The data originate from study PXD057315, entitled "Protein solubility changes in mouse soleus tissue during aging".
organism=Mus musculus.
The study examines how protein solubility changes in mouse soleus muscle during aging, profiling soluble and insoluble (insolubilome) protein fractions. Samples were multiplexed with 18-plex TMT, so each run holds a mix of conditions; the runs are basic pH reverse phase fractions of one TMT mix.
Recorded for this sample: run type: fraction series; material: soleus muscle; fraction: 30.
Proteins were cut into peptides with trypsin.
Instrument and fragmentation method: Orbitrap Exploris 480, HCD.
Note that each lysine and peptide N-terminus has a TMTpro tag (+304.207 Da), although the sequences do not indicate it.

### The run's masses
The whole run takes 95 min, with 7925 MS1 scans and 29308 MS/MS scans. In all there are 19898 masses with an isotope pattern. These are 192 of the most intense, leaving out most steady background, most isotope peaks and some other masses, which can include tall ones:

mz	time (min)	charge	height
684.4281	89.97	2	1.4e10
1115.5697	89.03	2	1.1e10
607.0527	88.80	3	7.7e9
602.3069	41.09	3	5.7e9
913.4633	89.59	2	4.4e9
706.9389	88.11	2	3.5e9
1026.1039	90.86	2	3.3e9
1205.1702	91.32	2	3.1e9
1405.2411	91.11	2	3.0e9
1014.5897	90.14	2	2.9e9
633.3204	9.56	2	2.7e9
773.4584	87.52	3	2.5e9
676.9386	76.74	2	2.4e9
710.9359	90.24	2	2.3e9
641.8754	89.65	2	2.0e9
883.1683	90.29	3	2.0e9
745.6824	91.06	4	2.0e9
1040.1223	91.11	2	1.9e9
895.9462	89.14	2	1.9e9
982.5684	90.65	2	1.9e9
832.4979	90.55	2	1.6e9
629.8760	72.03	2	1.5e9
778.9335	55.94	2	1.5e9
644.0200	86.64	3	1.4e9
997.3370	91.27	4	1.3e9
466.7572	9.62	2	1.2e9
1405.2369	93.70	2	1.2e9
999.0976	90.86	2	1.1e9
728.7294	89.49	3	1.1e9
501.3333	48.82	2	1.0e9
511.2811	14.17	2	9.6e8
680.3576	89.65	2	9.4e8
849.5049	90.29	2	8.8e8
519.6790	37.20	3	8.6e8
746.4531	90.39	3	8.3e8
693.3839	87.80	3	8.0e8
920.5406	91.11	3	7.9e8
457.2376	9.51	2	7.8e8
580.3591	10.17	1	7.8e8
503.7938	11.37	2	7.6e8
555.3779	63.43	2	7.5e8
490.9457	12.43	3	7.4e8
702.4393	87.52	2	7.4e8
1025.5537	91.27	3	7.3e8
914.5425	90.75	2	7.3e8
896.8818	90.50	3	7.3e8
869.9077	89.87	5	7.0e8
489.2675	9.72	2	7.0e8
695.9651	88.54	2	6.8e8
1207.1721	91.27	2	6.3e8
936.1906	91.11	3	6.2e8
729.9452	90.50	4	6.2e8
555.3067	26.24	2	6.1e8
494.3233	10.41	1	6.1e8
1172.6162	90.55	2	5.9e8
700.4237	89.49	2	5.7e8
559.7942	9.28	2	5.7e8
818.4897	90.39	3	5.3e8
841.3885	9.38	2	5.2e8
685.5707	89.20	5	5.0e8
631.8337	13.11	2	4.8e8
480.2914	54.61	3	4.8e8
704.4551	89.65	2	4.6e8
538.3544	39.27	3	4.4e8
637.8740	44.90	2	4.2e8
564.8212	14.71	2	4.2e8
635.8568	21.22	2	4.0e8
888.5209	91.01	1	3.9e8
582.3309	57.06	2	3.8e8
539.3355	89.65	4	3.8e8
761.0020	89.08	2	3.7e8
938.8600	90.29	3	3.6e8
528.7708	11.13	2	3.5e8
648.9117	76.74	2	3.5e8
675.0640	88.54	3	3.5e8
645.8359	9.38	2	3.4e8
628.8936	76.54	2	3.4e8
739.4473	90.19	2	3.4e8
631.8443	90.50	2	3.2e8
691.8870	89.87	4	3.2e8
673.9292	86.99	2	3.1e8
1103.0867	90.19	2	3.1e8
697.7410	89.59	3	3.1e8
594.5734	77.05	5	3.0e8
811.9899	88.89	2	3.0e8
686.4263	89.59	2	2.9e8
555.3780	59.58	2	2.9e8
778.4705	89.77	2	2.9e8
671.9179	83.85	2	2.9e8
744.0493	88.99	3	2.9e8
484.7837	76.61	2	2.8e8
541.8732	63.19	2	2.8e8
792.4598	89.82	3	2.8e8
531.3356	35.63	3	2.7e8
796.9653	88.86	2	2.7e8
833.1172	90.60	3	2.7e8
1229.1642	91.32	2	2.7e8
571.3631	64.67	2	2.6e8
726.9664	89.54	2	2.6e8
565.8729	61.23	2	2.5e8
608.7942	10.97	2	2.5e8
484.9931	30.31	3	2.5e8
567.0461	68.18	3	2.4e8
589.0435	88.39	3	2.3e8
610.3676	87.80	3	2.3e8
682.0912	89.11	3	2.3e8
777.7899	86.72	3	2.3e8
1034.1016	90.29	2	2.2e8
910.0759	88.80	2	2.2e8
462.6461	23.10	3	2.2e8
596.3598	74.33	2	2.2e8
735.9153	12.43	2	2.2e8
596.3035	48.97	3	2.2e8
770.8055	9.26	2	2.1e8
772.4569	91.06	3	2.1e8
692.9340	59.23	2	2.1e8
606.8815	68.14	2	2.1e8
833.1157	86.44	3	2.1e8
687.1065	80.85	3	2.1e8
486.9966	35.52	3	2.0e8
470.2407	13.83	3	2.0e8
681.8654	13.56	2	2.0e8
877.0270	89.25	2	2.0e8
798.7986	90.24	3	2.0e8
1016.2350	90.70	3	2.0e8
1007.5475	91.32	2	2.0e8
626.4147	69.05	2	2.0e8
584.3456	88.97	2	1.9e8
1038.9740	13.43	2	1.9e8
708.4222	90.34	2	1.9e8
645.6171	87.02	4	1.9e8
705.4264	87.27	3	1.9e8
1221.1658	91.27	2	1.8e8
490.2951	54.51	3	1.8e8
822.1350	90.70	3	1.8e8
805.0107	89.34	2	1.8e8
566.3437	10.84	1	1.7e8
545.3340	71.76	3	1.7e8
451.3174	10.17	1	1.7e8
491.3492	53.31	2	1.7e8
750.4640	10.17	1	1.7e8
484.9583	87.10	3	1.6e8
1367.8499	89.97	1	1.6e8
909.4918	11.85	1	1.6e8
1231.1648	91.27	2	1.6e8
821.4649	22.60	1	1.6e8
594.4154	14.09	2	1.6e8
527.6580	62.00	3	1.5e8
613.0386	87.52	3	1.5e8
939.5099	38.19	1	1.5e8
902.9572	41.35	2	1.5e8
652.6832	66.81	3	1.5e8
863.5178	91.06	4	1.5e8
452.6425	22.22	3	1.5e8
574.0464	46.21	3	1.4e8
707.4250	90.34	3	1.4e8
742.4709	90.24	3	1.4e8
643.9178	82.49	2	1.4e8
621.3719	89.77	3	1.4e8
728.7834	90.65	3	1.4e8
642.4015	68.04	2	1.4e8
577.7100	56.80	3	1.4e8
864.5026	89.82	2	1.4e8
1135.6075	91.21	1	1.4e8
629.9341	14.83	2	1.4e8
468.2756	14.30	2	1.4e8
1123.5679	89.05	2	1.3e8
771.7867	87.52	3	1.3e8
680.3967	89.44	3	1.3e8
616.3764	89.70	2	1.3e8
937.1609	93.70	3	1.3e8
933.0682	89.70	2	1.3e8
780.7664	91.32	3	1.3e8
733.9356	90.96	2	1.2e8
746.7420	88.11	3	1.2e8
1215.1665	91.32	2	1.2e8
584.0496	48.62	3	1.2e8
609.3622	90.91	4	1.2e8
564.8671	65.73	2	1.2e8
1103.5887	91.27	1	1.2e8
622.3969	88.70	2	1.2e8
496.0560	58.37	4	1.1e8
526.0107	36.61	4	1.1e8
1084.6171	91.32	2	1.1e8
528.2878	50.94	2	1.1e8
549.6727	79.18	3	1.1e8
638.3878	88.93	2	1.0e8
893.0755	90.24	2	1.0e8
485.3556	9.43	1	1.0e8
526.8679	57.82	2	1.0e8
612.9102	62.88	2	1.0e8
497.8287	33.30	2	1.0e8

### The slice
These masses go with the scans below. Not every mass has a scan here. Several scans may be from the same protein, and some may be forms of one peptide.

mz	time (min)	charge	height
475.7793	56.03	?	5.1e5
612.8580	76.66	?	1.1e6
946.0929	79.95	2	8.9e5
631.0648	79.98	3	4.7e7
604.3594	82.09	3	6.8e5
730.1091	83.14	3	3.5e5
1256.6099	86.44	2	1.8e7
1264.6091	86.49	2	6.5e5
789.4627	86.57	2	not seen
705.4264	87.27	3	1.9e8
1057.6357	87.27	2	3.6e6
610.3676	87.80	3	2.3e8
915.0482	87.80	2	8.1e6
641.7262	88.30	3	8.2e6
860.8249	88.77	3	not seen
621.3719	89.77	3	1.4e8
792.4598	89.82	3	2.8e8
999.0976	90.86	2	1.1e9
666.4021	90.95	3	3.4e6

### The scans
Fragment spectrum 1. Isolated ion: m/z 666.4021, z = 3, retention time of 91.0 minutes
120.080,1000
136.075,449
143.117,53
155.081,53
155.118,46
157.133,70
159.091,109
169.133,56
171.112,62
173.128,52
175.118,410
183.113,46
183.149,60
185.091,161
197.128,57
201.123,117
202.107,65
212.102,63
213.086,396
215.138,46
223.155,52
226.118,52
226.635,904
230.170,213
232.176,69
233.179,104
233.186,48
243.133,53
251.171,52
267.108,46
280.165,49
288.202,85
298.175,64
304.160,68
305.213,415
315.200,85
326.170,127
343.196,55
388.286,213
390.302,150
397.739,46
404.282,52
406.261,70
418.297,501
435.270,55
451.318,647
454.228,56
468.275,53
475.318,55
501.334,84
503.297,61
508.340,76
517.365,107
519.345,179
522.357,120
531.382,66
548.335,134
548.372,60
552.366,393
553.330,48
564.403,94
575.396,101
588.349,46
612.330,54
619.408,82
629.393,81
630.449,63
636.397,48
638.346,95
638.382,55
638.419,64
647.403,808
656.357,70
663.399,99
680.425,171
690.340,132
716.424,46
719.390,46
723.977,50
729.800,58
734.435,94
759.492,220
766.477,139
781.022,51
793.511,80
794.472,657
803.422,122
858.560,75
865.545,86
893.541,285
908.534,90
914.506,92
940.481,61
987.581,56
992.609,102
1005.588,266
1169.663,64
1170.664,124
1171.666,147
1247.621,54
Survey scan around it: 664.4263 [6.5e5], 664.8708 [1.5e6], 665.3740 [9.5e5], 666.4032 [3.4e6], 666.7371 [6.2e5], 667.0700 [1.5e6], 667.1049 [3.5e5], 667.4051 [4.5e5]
Candidate sequences:
  ITQFVVPDLQTK - 99%
What each peak is: 120.080 -> F immonium, 169.133 -> internal VP-CO, 185.091 -> internal PD-CO, 197.128 -> internal VP, 213.086 -> internal PD, 305.213 -> whole tag, 326.170 -> internal PDL, 343.196 -> internal LQT, 390.302 -> a1, 418.297 -> b1, 451.318 -> y1, 454.228 -> internal PDLQ, 501.334 -> b2-H2O, 503.297 -> y6++, 519.345 -> b2, 552.366 -> y2, 619.408 -> a3, 629.393 -> b3-H2O, 647.403 -> b3, 663.399 -> y3-NH3, 680.425 -> y3, 766.477 -> a4, 793.511 -> y4, 794.472 -> b4, 865.545 -> a5, 893.541 -> b5, 908.534 -> y5, 987.581 -> y6-H2O, 992.609 -> b6, 1005.588 -> y6

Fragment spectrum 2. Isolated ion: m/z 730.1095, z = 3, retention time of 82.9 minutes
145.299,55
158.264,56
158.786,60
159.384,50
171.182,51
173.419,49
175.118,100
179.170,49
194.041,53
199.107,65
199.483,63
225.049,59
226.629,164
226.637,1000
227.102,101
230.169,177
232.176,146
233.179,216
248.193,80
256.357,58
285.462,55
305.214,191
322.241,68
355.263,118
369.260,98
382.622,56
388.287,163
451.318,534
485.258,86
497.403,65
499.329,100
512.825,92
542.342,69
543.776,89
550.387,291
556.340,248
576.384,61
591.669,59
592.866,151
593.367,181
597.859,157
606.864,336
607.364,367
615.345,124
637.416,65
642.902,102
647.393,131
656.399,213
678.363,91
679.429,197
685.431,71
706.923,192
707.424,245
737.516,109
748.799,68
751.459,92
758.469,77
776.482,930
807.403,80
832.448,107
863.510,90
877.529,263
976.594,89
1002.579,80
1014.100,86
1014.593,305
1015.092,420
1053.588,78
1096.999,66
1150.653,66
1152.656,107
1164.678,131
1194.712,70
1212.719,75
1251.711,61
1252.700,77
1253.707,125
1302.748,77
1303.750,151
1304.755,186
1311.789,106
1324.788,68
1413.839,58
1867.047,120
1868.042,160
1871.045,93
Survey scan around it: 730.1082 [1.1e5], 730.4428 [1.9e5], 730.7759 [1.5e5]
Candidate sequences:
  KTWSTVTPEVK - 99%
What each peak is: 305.214 -> whole tag, 369.260 -> b1++, 451.318 -> y1, 512.825 -> b3++, 550.387 -> y2, 556.340 -> b4++, 597.859 -> b5-H2O++, 606.864 -> b5++, 607.364 -> b5++ isotope, 647.393 -> b6-H2O++, 656.399 -> b6++, 679.429 -> y3, 706.923 -> b7++, 707.424 -> b7++ isotope, 737.516 -> b1, 758.469 -> y4-H2O, 776.482 -> y4, 877.529 -> y5, 976.594 -> y6, 1164.678 -> y8, 1194.712 -> b5-H2O, 1212.719 -> b5, 1311.789 -> b6

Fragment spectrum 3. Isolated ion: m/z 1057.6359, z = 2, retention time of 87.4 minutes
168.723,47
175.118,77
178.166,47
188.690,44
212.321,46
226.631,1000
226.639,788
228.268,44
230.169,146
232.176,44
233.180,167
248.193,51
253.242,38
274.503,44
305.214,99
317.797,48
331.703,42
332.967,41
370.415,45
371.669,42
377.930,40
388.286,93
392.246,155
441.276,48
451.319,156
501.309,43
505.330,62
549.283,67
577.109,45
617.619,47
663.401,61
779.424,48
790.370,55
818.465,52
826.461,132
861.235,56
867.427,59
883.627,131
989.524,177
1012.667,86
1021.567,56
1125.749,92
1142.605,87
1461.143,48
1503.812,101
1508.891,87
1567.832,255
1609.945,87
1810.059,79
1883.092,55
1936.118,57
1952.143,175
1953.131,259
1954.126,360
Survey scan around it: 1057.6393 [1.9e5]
Candidate sequences:
  SITGYYLEKK - 99%
What each peak is: 305.214 -> whole tag, 392.246 -> b1, 451.319 -> y1, 505.330 -> b2, 663.401 -> b4, 826.461 -> b5, 883.627 -> y2, 989.524 -> b6, 1012.667 -> y3, 1125.749 -> y4, 1508.891 -> y7, 1609.945 -> y8

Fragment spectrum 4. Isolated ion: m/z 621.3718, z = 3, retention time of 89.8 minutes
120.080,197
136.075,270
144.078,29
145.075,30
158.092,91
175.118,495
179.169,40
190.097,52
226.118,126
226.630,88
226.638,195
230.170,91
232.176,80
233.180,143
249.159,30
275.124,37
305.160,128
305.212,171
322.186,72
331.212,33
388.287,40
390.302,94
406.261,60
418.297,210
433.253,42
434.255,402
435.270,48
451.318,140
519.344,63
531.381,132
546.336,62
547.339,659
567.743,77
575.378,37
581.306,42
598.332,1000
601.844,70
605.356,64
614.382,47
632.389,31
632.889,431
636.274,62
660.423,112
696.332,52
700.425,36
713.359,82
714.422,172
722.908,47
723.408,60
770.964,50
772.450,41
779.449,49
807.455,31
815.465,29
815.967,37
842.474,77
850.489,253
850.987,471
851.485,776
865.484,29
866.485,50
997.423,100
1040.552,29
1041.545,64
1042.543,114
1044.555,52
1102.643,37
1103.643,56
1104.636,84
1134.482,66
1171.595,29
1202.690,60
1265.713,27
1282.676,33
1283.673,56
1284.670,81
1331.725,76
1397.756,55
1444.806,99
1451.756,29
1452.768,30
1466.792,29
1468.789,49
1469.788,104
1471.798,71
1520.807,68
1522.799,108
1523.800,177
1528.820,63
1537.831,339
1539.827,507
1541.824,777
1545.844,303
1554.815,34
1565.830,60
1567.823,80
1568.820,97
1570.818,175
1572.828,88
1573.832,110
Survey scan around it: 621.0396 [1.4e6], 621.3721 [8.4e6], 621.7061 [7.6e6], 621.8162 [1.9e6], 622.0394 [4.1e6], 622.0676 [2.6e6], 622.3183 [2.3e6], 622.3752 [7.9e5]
Candidate sequences:
  LLEGKDYIFR - 99%
What each peak is: 120.080 -> F immonium, 136.075 -> Y immonium, 158.092 -> y1-NH3, 175.118 -> y1, 305.160 -> y2-NH3, 305.212 -> whole tag, 322.186 -> y2, 390.302 -> a1, 418.297 -> b1, 435.270 -> y3, 531.381 -> b2, 575.378 -> b5++, 581.306 -> y4-NH3, 598.332 -> y4, 601.844 -> y7++, 605.356 -> internal GKD, 632.889 -> b6++, 660.423 -> b3, 696.332 -> y5-NH3, 713.359 -> y5, 714.422 -> b7++, 722.908 -> y9++, 723.408 -> y9++ isotope, 770.964 -> b8++, 1202.690 -> y7, 1331.725 -> y8, 1444.806 -> y9

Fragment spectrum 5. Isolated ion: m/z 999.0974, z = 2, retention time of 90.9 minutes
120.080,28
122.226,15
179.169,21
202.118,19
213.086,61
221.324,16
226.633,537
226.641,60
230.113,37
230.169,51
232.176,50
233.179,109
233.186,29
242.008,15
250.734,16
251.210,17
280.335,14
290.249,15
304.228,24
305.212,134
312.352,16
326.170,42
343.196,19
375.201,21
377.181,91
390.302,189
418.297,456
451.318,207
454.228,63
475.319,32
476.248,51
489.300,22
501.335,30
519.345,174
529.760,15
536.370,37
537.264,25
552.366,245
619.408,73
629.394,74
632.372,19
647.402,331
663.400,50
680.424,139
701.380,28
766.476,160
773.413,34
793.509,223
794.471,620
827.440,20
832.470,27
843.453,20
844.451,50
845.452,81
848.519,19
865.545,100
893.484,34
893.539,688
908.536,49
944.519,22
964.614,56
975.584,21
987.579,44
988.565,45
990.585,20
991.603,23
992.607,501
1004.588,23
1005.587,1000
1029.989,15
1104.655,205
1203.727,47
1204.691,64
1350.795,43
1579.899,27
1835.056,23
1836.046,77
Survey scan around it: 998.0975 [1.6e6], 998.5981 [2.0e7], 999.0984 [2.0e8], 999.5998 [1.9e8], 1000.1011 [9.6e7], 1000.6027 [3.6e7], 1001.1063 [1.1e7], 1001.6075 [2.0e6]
Same neutral mass as scan 1, at another charge and at about the same time. The peaks in common include that scan's b5, b6, y1, y2, y3, y4, y5 and y6.
Candidate sequences:
  ITQFVVPDLQTK - 99%
What each peak is: 120.080 -> F immonium, 202.118 -> internal TQ-CO, 213.086 -> internal PD, 230.113 -> internal TQ, 305.212 -> whole tag, 326.170 -> internal PDL, 343.196 -> internal LQT, 375.201 -> internal QFV, 377.181 -> internal TQF, 390.302 -> a1, 418.297 -> b1, 451.318 -> y1, 454.228 -> internal PDLQ, 476.248 -> internal TQFV, 501.335 -> b2-H2O, 519.345 -> b2, 552.366 -> y2, 619.408 -> a3, 629.394 -> b3-H2O, 647.402 -> b3, 663.400 -> y3-NH3, 680.424 -> y3, 766.476 -> a4, 793.509 -> y4, 794.471 -> b4, 865.545 -> a5, 893.539 -> b5, 908.536 -> y5, 964.614 -> a6, 975.584 -> b6-NH3, 987.579 -> y6-H2O, 988.565 -> y6-NH3, 990.585 -> p-NH3++, 992.607 -> b6, 1005.587 -> y6, 1104.655 -> y7, 1203.727 -> y8, 1204.691 -> b8, 1350.795 -> y9, 1579.899 -> y11

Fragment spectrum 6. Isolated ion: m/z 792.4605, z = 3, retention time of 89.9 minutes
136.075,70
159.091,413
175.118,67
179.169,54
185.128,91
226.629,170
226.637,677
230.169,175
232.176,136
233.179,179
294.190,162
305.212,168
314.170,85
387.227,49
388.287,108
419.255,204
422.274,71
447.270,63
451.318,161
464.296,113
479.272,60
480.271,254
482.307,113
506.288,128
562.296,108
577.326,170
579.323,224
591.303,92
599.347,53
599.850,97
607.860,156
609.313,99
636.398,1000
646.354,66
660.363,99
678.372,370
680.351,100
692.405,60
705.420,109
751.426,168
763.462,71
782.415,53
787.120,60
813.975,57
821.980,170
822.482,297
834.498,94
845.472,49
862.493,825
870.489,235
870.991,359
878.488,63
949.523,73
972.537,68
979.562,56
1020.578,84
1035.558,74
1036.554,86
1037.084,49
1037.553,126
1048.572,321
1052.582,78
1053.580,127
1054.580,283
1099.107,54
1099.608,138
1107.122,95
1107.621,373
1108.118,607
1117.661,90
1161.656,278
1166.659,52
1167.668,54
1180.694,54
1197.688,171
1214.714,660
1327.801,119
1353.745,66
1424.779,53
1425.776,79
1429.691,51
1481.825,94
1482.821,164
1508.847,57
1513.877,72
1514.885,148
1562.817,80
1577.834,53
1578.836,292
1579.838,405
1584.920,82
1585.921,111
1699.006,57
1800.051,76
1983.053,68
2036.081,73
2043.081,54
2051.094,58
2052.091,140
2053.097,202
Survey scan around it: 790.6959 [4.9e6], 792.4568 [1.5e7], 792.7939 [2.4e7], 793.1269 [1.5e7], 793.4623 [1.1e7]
Candidate sequences:
  NSATLAWLPPLRDGGAK - 99%
What each peak is: 159.091 -> W immonium, 305.212 -> whole tag, 419.255 -> b1, 451.318 -> y1, 464.296 -> internal PPLR, 506.288 -> b2, 577.326 -> b3, 579.323 -> internal PPLRD, 599.347 -> y9-NH3++, 607.860 -> y9++, 636.398 -> y4, 660.363 -> b4-H2O, 678.372 -> b4, 751.426 -> y5, 834.498 -> a6, 845.472 -> b6-NH3, 862.493 -> b6, 870.489 -> b13++, 870.991 -> b13++ isotope, 1020.578 -> a7, 1048.572 -> b7, 1117.661 -> y8, 1161.656 -> b8, 1197.688 -> y9-NH3, 1214.714 -> y9, 1327.801 -> y10, 1513.877 -> y11, 1584.920 -> y12, 1585.921 -> y12 isotope

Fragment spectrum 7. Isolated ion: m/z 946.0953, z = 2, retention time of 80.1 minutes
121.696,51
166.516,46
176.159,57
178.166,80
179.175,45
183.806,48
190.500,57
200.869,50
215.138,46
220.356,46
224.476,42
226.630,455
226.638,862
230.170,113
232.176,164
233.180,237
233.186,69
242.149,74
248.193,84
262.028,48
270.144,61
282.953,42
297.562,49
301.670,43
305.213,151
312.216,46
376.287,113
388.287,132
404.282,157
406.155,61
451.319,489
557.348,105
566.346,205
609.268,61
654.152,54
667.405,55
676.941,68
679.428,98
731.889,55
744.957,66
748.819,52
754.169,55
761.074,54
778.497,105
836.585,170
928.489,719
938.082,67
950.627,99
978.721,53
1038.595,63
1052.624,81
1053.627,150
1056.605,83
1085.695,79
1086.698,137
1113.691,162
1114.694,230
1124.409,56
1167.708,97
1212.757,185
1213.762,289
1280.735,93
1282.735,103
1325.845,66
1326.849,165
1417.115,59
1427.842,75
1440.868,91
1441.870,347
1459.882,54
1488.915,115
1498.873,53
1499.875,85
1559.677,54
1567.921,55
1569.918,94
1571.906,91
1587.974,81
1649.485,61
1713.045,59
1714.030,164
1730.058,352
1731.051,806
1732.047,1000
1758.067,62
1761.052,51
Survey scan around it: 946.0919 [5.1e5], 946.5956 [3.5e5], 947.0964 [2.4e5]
Candidate sequences:
  VKNYVIDK - 99%
What each peak is: 305.213 -> whole tag, 376.287 -> a1, 404.282 -> b1, 451.319 -> y1, 557.348 -> b4++, 566.346 -> y2, 679.428 -> y3, 778.497 -> y4, 836.585 -> b2, 950.627 -> b3, 1085.695 -> a4, 1113.691 -> b4, 1212.757 -> b5, 1325.845 -> b6, 1440.868 -> b7

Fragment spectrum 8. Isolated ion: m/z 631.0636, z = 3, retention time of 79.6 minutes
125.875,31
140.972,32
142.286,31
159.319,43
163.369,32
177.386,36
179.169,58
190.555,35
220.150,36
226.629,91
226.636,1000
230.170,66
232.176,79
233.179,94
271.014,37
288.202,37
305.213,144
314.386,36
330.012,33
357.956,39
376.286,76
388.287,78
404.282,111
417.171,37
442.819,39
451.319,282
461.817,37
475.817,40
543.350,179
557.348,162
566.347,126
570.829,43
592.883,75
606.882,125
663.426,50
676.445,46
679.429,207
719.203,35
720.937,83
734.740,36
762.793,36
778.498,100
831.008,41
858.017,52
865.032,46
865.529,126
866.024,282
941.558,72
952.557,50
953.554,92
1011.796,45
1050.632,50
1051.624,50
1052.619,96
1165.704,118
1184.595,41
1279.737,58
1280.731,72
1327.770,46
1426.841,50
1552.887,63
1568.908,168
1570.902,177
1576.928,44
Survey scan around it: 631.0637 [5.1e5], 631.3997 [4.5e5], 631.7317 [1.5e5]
The same neutral mass as scan 7, in a different charge state and at about the same time. The peaks in common include that scan's b1, b4++, y1, y2, y3 and y4.
Candidate sequences:
  VKNYVIDK - 99%
What each peak is: 305.213 -> whole tag, 376.286 -> a1, 404.282 -> b1, 451.319 -> y1, 475.817 -> b3++, 557.348 -> b4++, 566.347 -> y2, 606.882 -> b5++, 663.426 -> b6++, 679.429 -> y3, 720.937 -> b7++, 778.498 -> y4, 941.558 -> y5

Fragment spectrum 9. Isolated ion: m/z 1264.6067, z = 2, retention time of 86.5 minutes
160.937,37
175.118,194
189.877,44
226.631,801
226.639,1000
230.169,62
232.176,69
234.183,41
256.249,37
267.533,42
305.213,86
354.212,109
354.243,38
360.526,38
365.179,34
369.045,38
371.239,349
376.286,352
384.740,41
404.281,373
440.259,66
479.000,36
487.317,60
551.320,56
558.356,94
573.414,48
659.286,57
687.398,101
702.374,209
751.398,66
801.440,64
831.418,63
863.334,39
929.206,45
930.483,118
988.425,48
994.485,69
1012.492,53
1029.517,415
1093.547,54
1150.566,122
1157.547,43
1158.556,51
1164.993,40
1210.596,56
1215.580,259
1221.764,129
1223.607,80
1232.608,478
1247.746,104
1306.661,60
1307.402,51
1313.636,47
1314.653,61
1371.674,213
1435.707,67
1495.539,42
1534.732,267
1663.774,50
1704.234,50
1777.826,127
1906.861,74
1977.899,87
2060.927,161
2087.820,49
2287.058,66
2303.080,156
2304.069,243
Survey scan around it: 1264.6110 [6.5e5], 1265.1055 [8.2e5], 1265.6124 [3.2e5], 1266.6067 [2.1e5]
Candidate sequences:
  VM[+15.9949]AENEYGVGEPTETTEPVR - 99%
What each peak is: 175.118 -> y1, 305.213 -> whole tag, 354.212 -> y3-NH3, 371.239 -> y3, 376.286 -> a1, 404.281 -> b1, 487.317 -> b2-CH4SO, 551.320 -> b2, 558.356 -> b3-CH4SO, 659.286 -> internal PTETTE, 687.398 -> b4-CH4SO, 702.374 -> y6, 751.398 -> b4, 801.440 -> b5-CH4SO, 831.418 -> y7, 930.483 -> b6-CH4SO, 994.485 -> b6, 1012.492 -> y9-NH3, 1029.517 -> y9, 1093.547 -> b7-CH4SO, 1150.566 -> b8-CH4SO, 1157.547 -> b7, 1158.556 -> y10, 1215.580 -> y11, 1232.608 -> p-CH4SO++, 1306.661 -> b10-CH4SO, 1313.636 -> b9, 1314.653 -> y12, 1371.674 -> y13, 1435.707 -> b11-CH4SO, 1534.732 -> y14, 1663.774 -> y15, 1777.826 -> y16, 1906.861 -> y17, 1977.899 -> y18, 2060.927 -> y19-CH4SO

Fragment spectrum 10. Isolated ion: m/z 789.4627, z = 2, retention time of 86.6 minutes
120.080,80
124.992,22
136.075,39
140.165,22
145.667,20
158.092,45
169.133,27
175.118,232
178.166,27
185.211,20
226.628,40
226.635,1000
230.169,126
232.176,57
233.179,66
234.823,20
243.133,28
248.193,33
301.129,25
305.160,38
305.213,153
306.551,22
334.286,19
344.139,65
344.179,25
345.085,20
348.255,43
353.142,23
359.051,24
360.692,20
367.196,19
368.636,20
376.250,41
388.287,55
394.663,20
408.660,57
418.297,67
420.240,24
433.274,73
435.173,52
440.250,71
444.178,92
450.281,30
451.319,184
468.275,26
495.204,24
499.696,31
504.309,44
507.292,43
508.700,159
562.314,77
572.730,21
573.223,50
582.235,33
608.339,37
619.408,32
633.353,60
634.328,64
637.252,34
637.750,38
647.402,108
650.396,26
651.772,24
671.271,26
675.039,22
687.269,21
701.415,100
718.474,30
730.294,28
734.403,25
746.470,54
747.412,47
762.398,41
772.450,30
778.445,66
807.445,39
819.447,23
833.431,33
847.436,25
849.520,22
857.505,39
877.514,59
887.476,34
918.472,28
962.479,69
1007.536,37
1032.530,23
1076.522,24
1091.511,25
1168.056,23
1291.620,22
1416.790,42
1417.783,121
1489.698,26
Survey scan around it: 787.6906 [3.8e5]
Candidate sequences:
  AMTLGVSYK - 80%
What each peak is: 136.075 -> Y immonium, 305.213 -> whole tag, 348.255 -> a1, 376.250 -> b1, 451.319 -> y1, 507.292 -> b2, 608.339 -> b3, 701.415 -> y3, 778.445 -> b5, 849.520 -> a6, 857.505 -> y5, 877.514 -> b6

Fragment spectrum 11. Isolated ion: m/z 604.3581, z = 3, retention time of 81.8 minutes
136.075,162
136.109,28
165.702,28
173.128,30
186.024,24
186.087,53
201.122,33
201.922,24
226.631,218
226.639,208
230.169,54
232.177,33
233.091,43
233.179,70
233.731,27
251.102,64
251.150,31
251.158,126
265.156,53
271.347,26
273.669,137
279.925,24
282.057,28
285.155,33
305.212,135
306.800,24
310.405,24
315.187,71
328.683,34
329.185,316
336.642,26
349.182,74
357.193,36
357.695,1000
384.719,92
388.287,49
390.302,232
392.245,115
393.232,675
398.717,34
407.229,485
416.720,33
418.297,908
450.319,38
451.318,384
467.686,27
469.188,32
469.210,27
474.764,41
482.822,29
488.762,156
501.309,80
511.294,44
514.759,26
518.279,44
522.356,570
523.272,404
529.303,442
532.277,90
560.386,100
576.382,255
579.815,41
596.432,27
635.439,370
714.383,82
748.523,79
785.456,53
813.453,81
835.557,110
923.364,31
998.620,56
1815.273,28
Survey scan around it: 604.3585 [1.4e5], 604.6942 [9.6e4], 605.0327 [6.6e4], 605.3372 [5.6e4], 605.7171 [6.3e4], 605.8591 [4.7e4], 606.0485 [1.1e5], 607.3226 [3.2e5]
Candidate sequences:
  SHQGVYSLLAK - 99%
What each peak is: 136.075 -> Y immonium, 173.128 -> internal SL-CO, 186.087 -> internal QG, 201.122 -> internal SL, 233.091 -> internal YS-H2O, 251.102 -> internal YS, 265.156 -> b2++, 285.155 -> internal QGV, 305.212 -> whole tag, 329.185 -> b3++, 349.182 -> b4-NH3++, 357.695 -> b4++, 392.245 -> b1, 398.717 -> b5-NH3++, 407.229 -> b5++, 451.318 -> y1, 488.762 -> b6++, 501.309 -> a2, 511.294 -> b2-H2O, 522.356 -> y2, 523.272 -> b7-H2O++, 529.303 -> b2, 532.277 -> b7++, 579.815 -> b8-H2O++, 635.439 -> y3, 714.383 -> b4, 748.523 -> y4, 785.456 -> a5, 813.453 -> b5, 835.557 -> y5, 998.620 -> y6

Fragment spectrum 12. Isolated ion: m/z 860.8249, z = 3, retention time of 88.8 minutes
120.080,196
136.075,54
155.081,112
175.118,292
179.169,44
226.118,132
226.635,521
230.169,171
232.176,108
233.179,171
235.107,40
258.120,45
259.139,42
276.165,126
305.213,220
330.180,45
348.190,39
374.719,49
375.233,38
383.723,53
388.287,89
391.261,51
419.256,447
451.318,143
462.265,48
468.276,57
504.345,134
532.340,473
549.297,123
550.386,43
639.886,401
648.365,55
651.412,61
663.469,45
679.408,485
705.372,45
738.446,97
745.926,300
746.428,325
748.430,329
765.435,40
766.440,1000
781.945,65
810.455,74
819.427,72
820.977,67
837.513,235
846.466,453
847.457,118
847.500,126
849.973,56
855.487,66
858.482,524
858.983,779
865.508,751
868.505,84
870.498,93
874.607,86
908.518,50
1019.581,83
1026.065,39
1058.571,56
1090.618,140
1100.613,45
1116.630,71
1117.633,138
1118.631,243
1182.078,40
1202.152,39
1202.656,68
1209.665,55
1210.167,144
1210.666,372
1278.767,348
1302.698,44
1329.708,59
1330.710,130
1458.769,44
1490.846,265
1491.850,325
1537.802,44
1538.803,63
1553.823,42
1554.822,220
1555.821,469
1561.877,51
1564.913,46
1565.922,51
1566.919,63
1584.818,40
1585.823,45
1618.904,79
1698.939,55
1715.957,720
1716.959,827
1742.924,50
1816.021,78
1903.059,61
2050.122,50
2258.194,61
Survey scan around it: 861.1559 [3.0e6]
Candidate sequences:
  NLFSVPGAPDKPTVSSVTR - 99%
What each peak is: 120.080 -> F immonium, 155.081 -> internal PG, 175.118 -> y1, 226.118 -> internal PGA, 235.107 -> internal FS, 259.139 -> y2-NH3, 276.165 -> y2, 305.213 -> whole tag, 330.180 -> internal LFS-H2O, 348.190 -> internal LFS, 375.233 -> y3, 391.261 -> a1, 419.256 -> b1, 462.265 -> y4, 504.345 -> a2, 532.340 -> b2, 549.297 -> y5, 639.886 -> y9++, 648.365 -> y6, 651.412 -> a3, 679.408 -> b3, 738.446 -> a4, 745.926 -> y11++, 746.428 -> y11++ isotope, 748.430 -> b4-H2O, 766.440 -> b4, 837.513 -> a5, 846.466 -> y8, 847.500 -> b5-H2O, 849.973 -> y14-NH3++, 858.482 -> y14++, 858.983 -> y14++ isotope, 865.508 -> b5, 870.498 -> internal PGAPDK, 1019.581 -> b7, 1090.618 -> b8, 1278.767 -> y9, 1302.698 -> b10, 1490.846 -> y11, 1491.850 -> y11 isotope, 1561.877 -> y12, 1618.904 -> y13, 1698.939 -> y14-NH3, 1715.957 -> y14, 1716.959 -> y14 isotope

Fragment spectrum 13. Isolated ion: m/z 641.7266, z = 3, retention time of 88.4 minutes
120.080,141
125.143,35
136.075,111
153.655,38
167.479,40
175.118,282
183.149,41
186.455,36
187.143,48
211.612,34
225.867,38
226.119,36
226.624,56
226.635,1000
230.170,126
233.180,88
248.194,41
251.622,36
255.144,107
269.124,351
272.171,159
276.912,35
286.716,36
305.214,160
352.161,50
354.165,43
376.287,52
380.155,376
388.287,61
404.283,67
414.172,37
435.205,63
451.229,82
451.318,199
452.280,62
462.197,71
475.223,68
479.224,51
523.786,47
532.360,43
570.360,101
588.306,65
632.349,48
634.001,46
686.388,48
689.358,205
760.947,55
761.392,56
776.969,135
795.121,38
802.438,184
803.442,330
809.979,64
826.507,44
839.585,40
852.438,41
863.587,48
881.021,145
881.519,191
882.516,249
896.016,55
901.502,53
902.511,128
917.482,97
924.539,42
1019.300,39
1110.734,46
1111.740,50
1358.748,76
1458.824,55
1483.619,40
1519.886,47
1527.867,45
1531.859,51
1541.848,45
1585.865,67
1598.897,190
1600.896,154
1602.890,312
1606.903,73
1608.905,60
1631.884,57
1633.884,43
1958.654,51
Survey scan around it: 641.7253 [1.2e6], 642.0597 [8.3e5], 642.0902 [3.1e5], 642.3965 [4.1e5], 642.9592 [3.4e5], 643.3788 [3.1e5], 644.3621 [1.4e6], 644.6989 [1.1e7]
Candidate sequences:
  VGLKGVEFNVPR - 99%
What each peak is: 120.080 -> F immonium, 175.118 -> y1, 255.144 -> y2-NH3, 272.171 -> y2, 305.214 -> whole tag, 376.287 -> a1, 404.283 -> b1, 532.360 -> b5++, 632.349 -> y5, 761.392 -> y6, 776.969 -> b9++, 826.507 -> b10++, 917.482 -> y8, 1519.886 -> y11

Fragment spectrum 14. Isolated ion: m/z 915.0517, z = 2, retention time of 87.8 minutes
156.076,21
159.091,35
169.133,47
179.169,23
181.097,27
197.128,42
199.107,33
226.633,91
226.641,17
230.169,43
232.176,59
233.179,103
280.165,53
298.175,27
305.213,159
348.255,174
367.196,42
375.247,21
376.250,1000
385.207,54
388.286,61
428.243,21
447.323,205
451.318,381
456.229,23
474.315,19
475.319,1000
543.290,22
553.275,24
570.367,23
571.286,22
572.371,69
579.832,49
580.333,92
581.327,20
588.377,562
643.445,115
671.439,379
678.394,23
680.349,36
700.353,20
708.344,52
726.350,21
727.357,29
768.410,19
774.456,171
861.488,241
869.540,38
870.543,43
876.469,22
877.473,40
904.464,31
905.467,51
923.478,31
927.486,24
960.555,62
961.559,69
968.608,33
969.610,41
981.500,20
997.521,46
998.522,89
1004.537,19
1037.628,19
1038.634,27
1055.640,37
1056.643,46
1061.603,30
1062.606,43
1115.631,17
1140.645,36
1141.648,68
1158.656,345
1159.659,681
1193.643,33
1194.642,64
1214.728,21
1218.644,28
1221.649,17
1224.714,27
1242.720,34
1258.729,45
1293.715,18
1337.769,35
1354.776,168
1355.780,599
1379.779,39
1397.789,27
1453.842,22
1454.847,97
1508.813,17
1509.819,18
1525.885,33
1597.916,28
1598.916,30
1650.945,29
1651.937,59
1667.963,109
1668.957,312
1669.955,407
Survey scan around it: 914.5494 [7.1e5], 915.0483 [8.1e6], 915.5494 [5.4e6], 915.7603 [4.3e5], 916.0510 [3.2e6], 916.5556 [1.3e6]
Candidate sequences:
  AVPVPTVSWHK - 99%
What each peak is: 159.091 -> W immonium, 169.133 -> internal VP-CO, 181.097 -> internal PT-H2O, 197.128 -> internal VP, 199.107 -> internal PT, 280.165 -> internal VPT-H2O, 298.175 -> internal VPT, 305.213 -> whole tag, 348.255 -> a1, 376.250 -> b1, 385.207 -> internal PTVS, 447.323 -> a2, 451.318 -> y1, 475.319 -> b2, 570.367 -> y2-H2O, 571.286 -> internal PTVSW, 572.371 -> b3, 579.832 -> y7++, 581.327 -> internal PVPTVS, 588.377 -> y2, 643.445 -> a4, 671.439 -> b4, 708.344 -> internal PTVSWH, 774.456 -> y3, 861.488 -> y4, 869.540 -> b6, 960.555 -> y5, 961.559 -> y5 isotope, 968.608 -> b7, 1037.628 -> b8-H2O, 1055.640 -> b8, 1056.643 -> b8 isotope, 1061.603 -> y6, 1140.645 -> y7-H2O, 1158.656 -> y7, 1354.776 -> y9, 1453.842 -> y10

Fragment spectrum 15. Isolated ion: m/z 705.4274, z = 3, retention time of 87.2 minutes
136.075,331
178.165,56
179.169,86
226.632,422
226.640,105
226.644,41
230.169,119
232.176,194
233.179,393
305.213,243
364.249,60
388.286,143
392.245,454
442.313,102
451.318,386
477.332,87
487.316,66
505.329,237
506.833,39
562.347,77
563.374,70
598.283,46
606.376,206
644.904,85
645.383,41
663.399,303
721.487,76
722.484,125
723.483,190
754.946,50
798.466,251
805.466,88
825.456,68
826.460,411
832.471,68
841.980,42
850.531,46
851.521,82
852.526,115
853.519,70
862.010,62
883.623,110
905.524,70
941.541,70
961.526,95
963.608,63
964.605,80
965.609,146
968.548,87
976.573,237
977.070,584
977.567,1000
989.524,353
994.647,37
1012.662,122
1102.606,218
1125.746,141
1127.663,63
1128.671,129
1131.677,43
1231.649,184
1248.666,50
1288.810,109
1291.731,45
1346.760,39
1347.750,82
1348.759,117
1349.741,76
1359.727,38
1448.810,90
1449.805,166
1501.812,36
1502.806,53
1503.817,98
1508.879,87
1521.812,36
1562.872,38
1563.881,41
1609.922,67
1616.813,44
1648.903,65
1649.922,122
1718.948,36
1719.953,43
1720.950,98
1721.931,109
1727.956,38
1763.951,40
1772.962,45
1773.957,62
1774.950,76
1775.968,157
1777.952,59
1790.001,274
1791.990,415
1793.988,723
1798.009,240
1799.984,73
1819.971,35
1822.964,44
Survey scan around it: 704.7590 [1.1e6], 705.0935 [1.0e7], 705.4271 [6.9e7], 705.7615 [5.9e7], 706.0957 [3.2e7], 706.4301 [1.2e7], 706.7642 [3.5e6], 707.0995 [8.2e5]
The same neutral mass as scan 3, in a different charge state and at about the same time. Shared peaks include scan 3's b5, b6, y1, y2, y3, y4, y7 and y8.
Candidate sequences:
  SITGYYLEKK - 99%
What each peak is: 136.075 -> Y immonium, 305.213 -> whole tag, 364.249 -> a1, 392.245 -> b1, 442.313 -> y2++, 451.318 -> y1, 477.332 -> a2, 487.316 -> b2-H2O, 505.329 -> b2, 506.833 -> y3++, 563.374 -> y4++, 606.376 -> b3, 644.904 -> y5++, 645.383 -> b4-H2O, 663.399 -> b4, 754.946 -> y7++, 798.466 -> a5, 805.466 -> y8++, 826.460 -> b5, 832.471 -> b9++, 862.010 -> y9++, 883.623 -> y2, 961.526 -> a6, 989.524 -> b6, 994.647 -> y3-H2O, 1012.662 -> y3, 1102.606 -> b7, 1125.746 -> y4, 1231.649 -> b8, 1288.810 -> y5, 1508.879 -> y7, 1609.922 -> y8

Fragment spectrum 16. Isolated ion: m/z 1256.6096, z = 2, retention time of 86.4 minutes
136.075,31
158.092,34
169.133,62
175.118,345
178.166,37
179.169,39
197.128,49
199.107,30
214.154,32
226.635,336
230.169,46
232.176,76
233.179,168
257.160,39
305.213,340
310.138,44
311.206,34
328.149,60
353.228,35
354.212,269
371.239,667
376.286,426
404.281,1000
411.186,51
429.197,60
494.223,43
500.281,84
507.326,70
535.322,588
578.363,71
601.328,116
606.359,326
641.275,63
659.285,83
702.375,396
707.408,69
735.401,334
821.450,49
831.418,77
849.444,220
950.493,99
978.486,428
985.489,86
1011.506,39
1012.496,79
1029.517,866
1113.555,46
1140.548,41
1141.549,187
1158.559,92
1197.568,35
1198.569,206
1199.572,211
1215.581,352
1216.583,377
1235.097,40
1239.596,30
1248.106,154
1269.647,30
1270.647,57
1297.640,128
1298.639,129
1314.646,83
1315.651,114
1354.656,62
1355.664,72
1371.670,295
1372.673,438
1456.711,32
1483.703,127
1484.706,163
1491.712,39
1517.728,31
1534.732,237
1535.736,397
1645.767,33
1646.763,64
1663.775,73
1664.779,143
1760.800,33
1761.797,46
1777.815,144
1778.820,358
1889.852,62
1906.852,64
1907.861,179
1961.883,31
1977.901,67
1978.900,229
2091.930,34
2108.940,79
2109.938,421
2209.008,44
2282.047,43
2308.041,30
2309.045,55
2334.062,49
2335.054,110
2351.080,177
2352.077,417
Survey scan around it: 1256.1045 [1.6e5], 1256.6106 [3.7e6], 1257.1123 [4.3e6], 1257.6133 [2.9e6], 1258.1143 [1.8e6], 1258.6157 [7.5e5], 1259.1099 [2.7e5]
Relative to scan 9, this peptide measures about 15.99 Da lighter. The peaks in common include that scan's y11, y12, y13, y14, y15, y16, y17 and y18. Shifted by that mass: that scan's b2 to 535.322, b4 to 735.401, b6 to 978.486, b7 to 1141.549, b9 to 1297.640.
Candidate sequences:
  VMAENEYGVGEPTETTEPVR - 99%
What each peak is: 136.075 -> Y immonium, 158.092 -> y1-NH3, 169.133 -> internal PV-CO, 175.118 -> y1, 197.128 -> internal PV, 199.107 -> internal PT, 257.160 -> y2-NH3, 305.213 -> whole tag, 310.138 -> internal EPT-H2O, 328.149 -> internal EPT, 353.228 -> y3-H2O, 354.212 -> y3-NH3, 371.239 -> y3, 376.286 -> a1, 404.281 -> b1, 429.197 -> internal PTET, 500.281 -> y4, 507.326 -> a2, 535.322 -> b2, 578.363 -> a3, 601.328 -> y5, 606.359 -> b3, 659.285 -> internal PTETTE, 702.375 -> y6, 707.408 -> a4, 735.401 -> b4, 821.450 -> a5, 831.418 -> y7, 849.444 -> b5, 950.493 -> a6, 978.486 -> b6, 1011.506 -> y9-H2O, 1012.496 -> y9-NH3, 1029.517 -> y9, 1113.555 -> a7, 1140.548 -> y10-H2O, 1141.549 -> b7, 1158.559 -> y10, 1197.568 -> y11-H2O, 1198.569 -> b8, 1199.572 -> b8 isotope, 1215.581 -> y11, 1216.583 -> y11 isotope, 1248.106 -> p-NH3++, 1269.647 -> a9, 1297.640 -> b9, 1298.639 -> b9 isotope, 1314.646 -> y12, 1315.651 -> y12 isotope, 1354.656 -> b10, 1355.664 -> b10 isotope, 1371.670 -> y13, 1372.673 -> y13 isotope, 1483.703 -> b11, 1484.706 -> b11 isotope, 1534.732 -> y14, 1535.736 -> y14 isotope, 1645.767 -> y15-H2O, 1646.763 -> y15-NH3, 1663.775 -> y15, 1664.779 -> b13-NH3, 1760.800 -> y16-NH3, 1761.797 -> y16-NH3 isotope, 1777.815 -> y16, 1906.852 -> y17, 1977.901 -> y18, 2108.940 -> y19

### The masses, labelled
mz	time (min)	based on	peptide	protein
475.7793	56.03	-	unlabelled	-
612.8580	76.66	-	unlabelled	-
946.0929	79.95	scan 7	VKNYVIDK	Ttn
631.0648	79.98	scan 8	VKNYVIDK	Ttn
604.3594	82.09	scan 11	SHQGVYSLLAK	Ttn
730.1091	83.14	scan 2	KTWSTVTPEVK	Ttn
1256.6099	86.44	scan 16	VMAENEYGVGEPTETTEPVR	Ttn
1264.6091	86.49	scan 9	VM[+15.9949]AENEYGVGEPTETTEPVR	Ttn
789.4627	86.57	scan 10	AMTLGVSYK (uncertain)	Ttn, if the peptide is right
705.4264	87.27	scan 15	SITGYYLEKK	Ttn
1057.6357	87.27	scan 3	SITGYYLEKK	Ttn
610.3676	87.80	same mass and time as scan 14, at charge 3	AVPVPTVSWHK	Ttn
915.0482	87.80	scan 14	AVPVPTVSWHK	Ttn
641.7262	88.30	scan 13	VGLKGVEFNVPR	Ttn
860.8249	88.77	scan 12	NLFSVPGAPDKPTVSSVTR	Ttn
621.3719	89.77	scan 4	LLEGKDYIFR	Ttn
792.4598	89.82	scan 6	NSATLAWLPPLRDGGAK	Ttn
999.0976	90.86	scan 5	ITQFVVPDLQTK	Ttn
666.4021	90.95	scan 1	ITQFVVPDLQTK	Ttn

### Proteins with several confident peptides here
- Scans 1, 2, 3, 4, 5, 6, 7, 8, 9, 11, 12, 13, 14, 15 and 16: 11 peptides of Titin (Ttn, A2ASS6). These scans cover residues 16201-16211, 17445-17456, 18101-18119, 18377-18387, 18765-18774, 20215-20224, 20532-20542, 20602-20618, 22519-22530, 22730-22749 and 25936-25943 of its 35213 residues. Scan 10 may belong here too.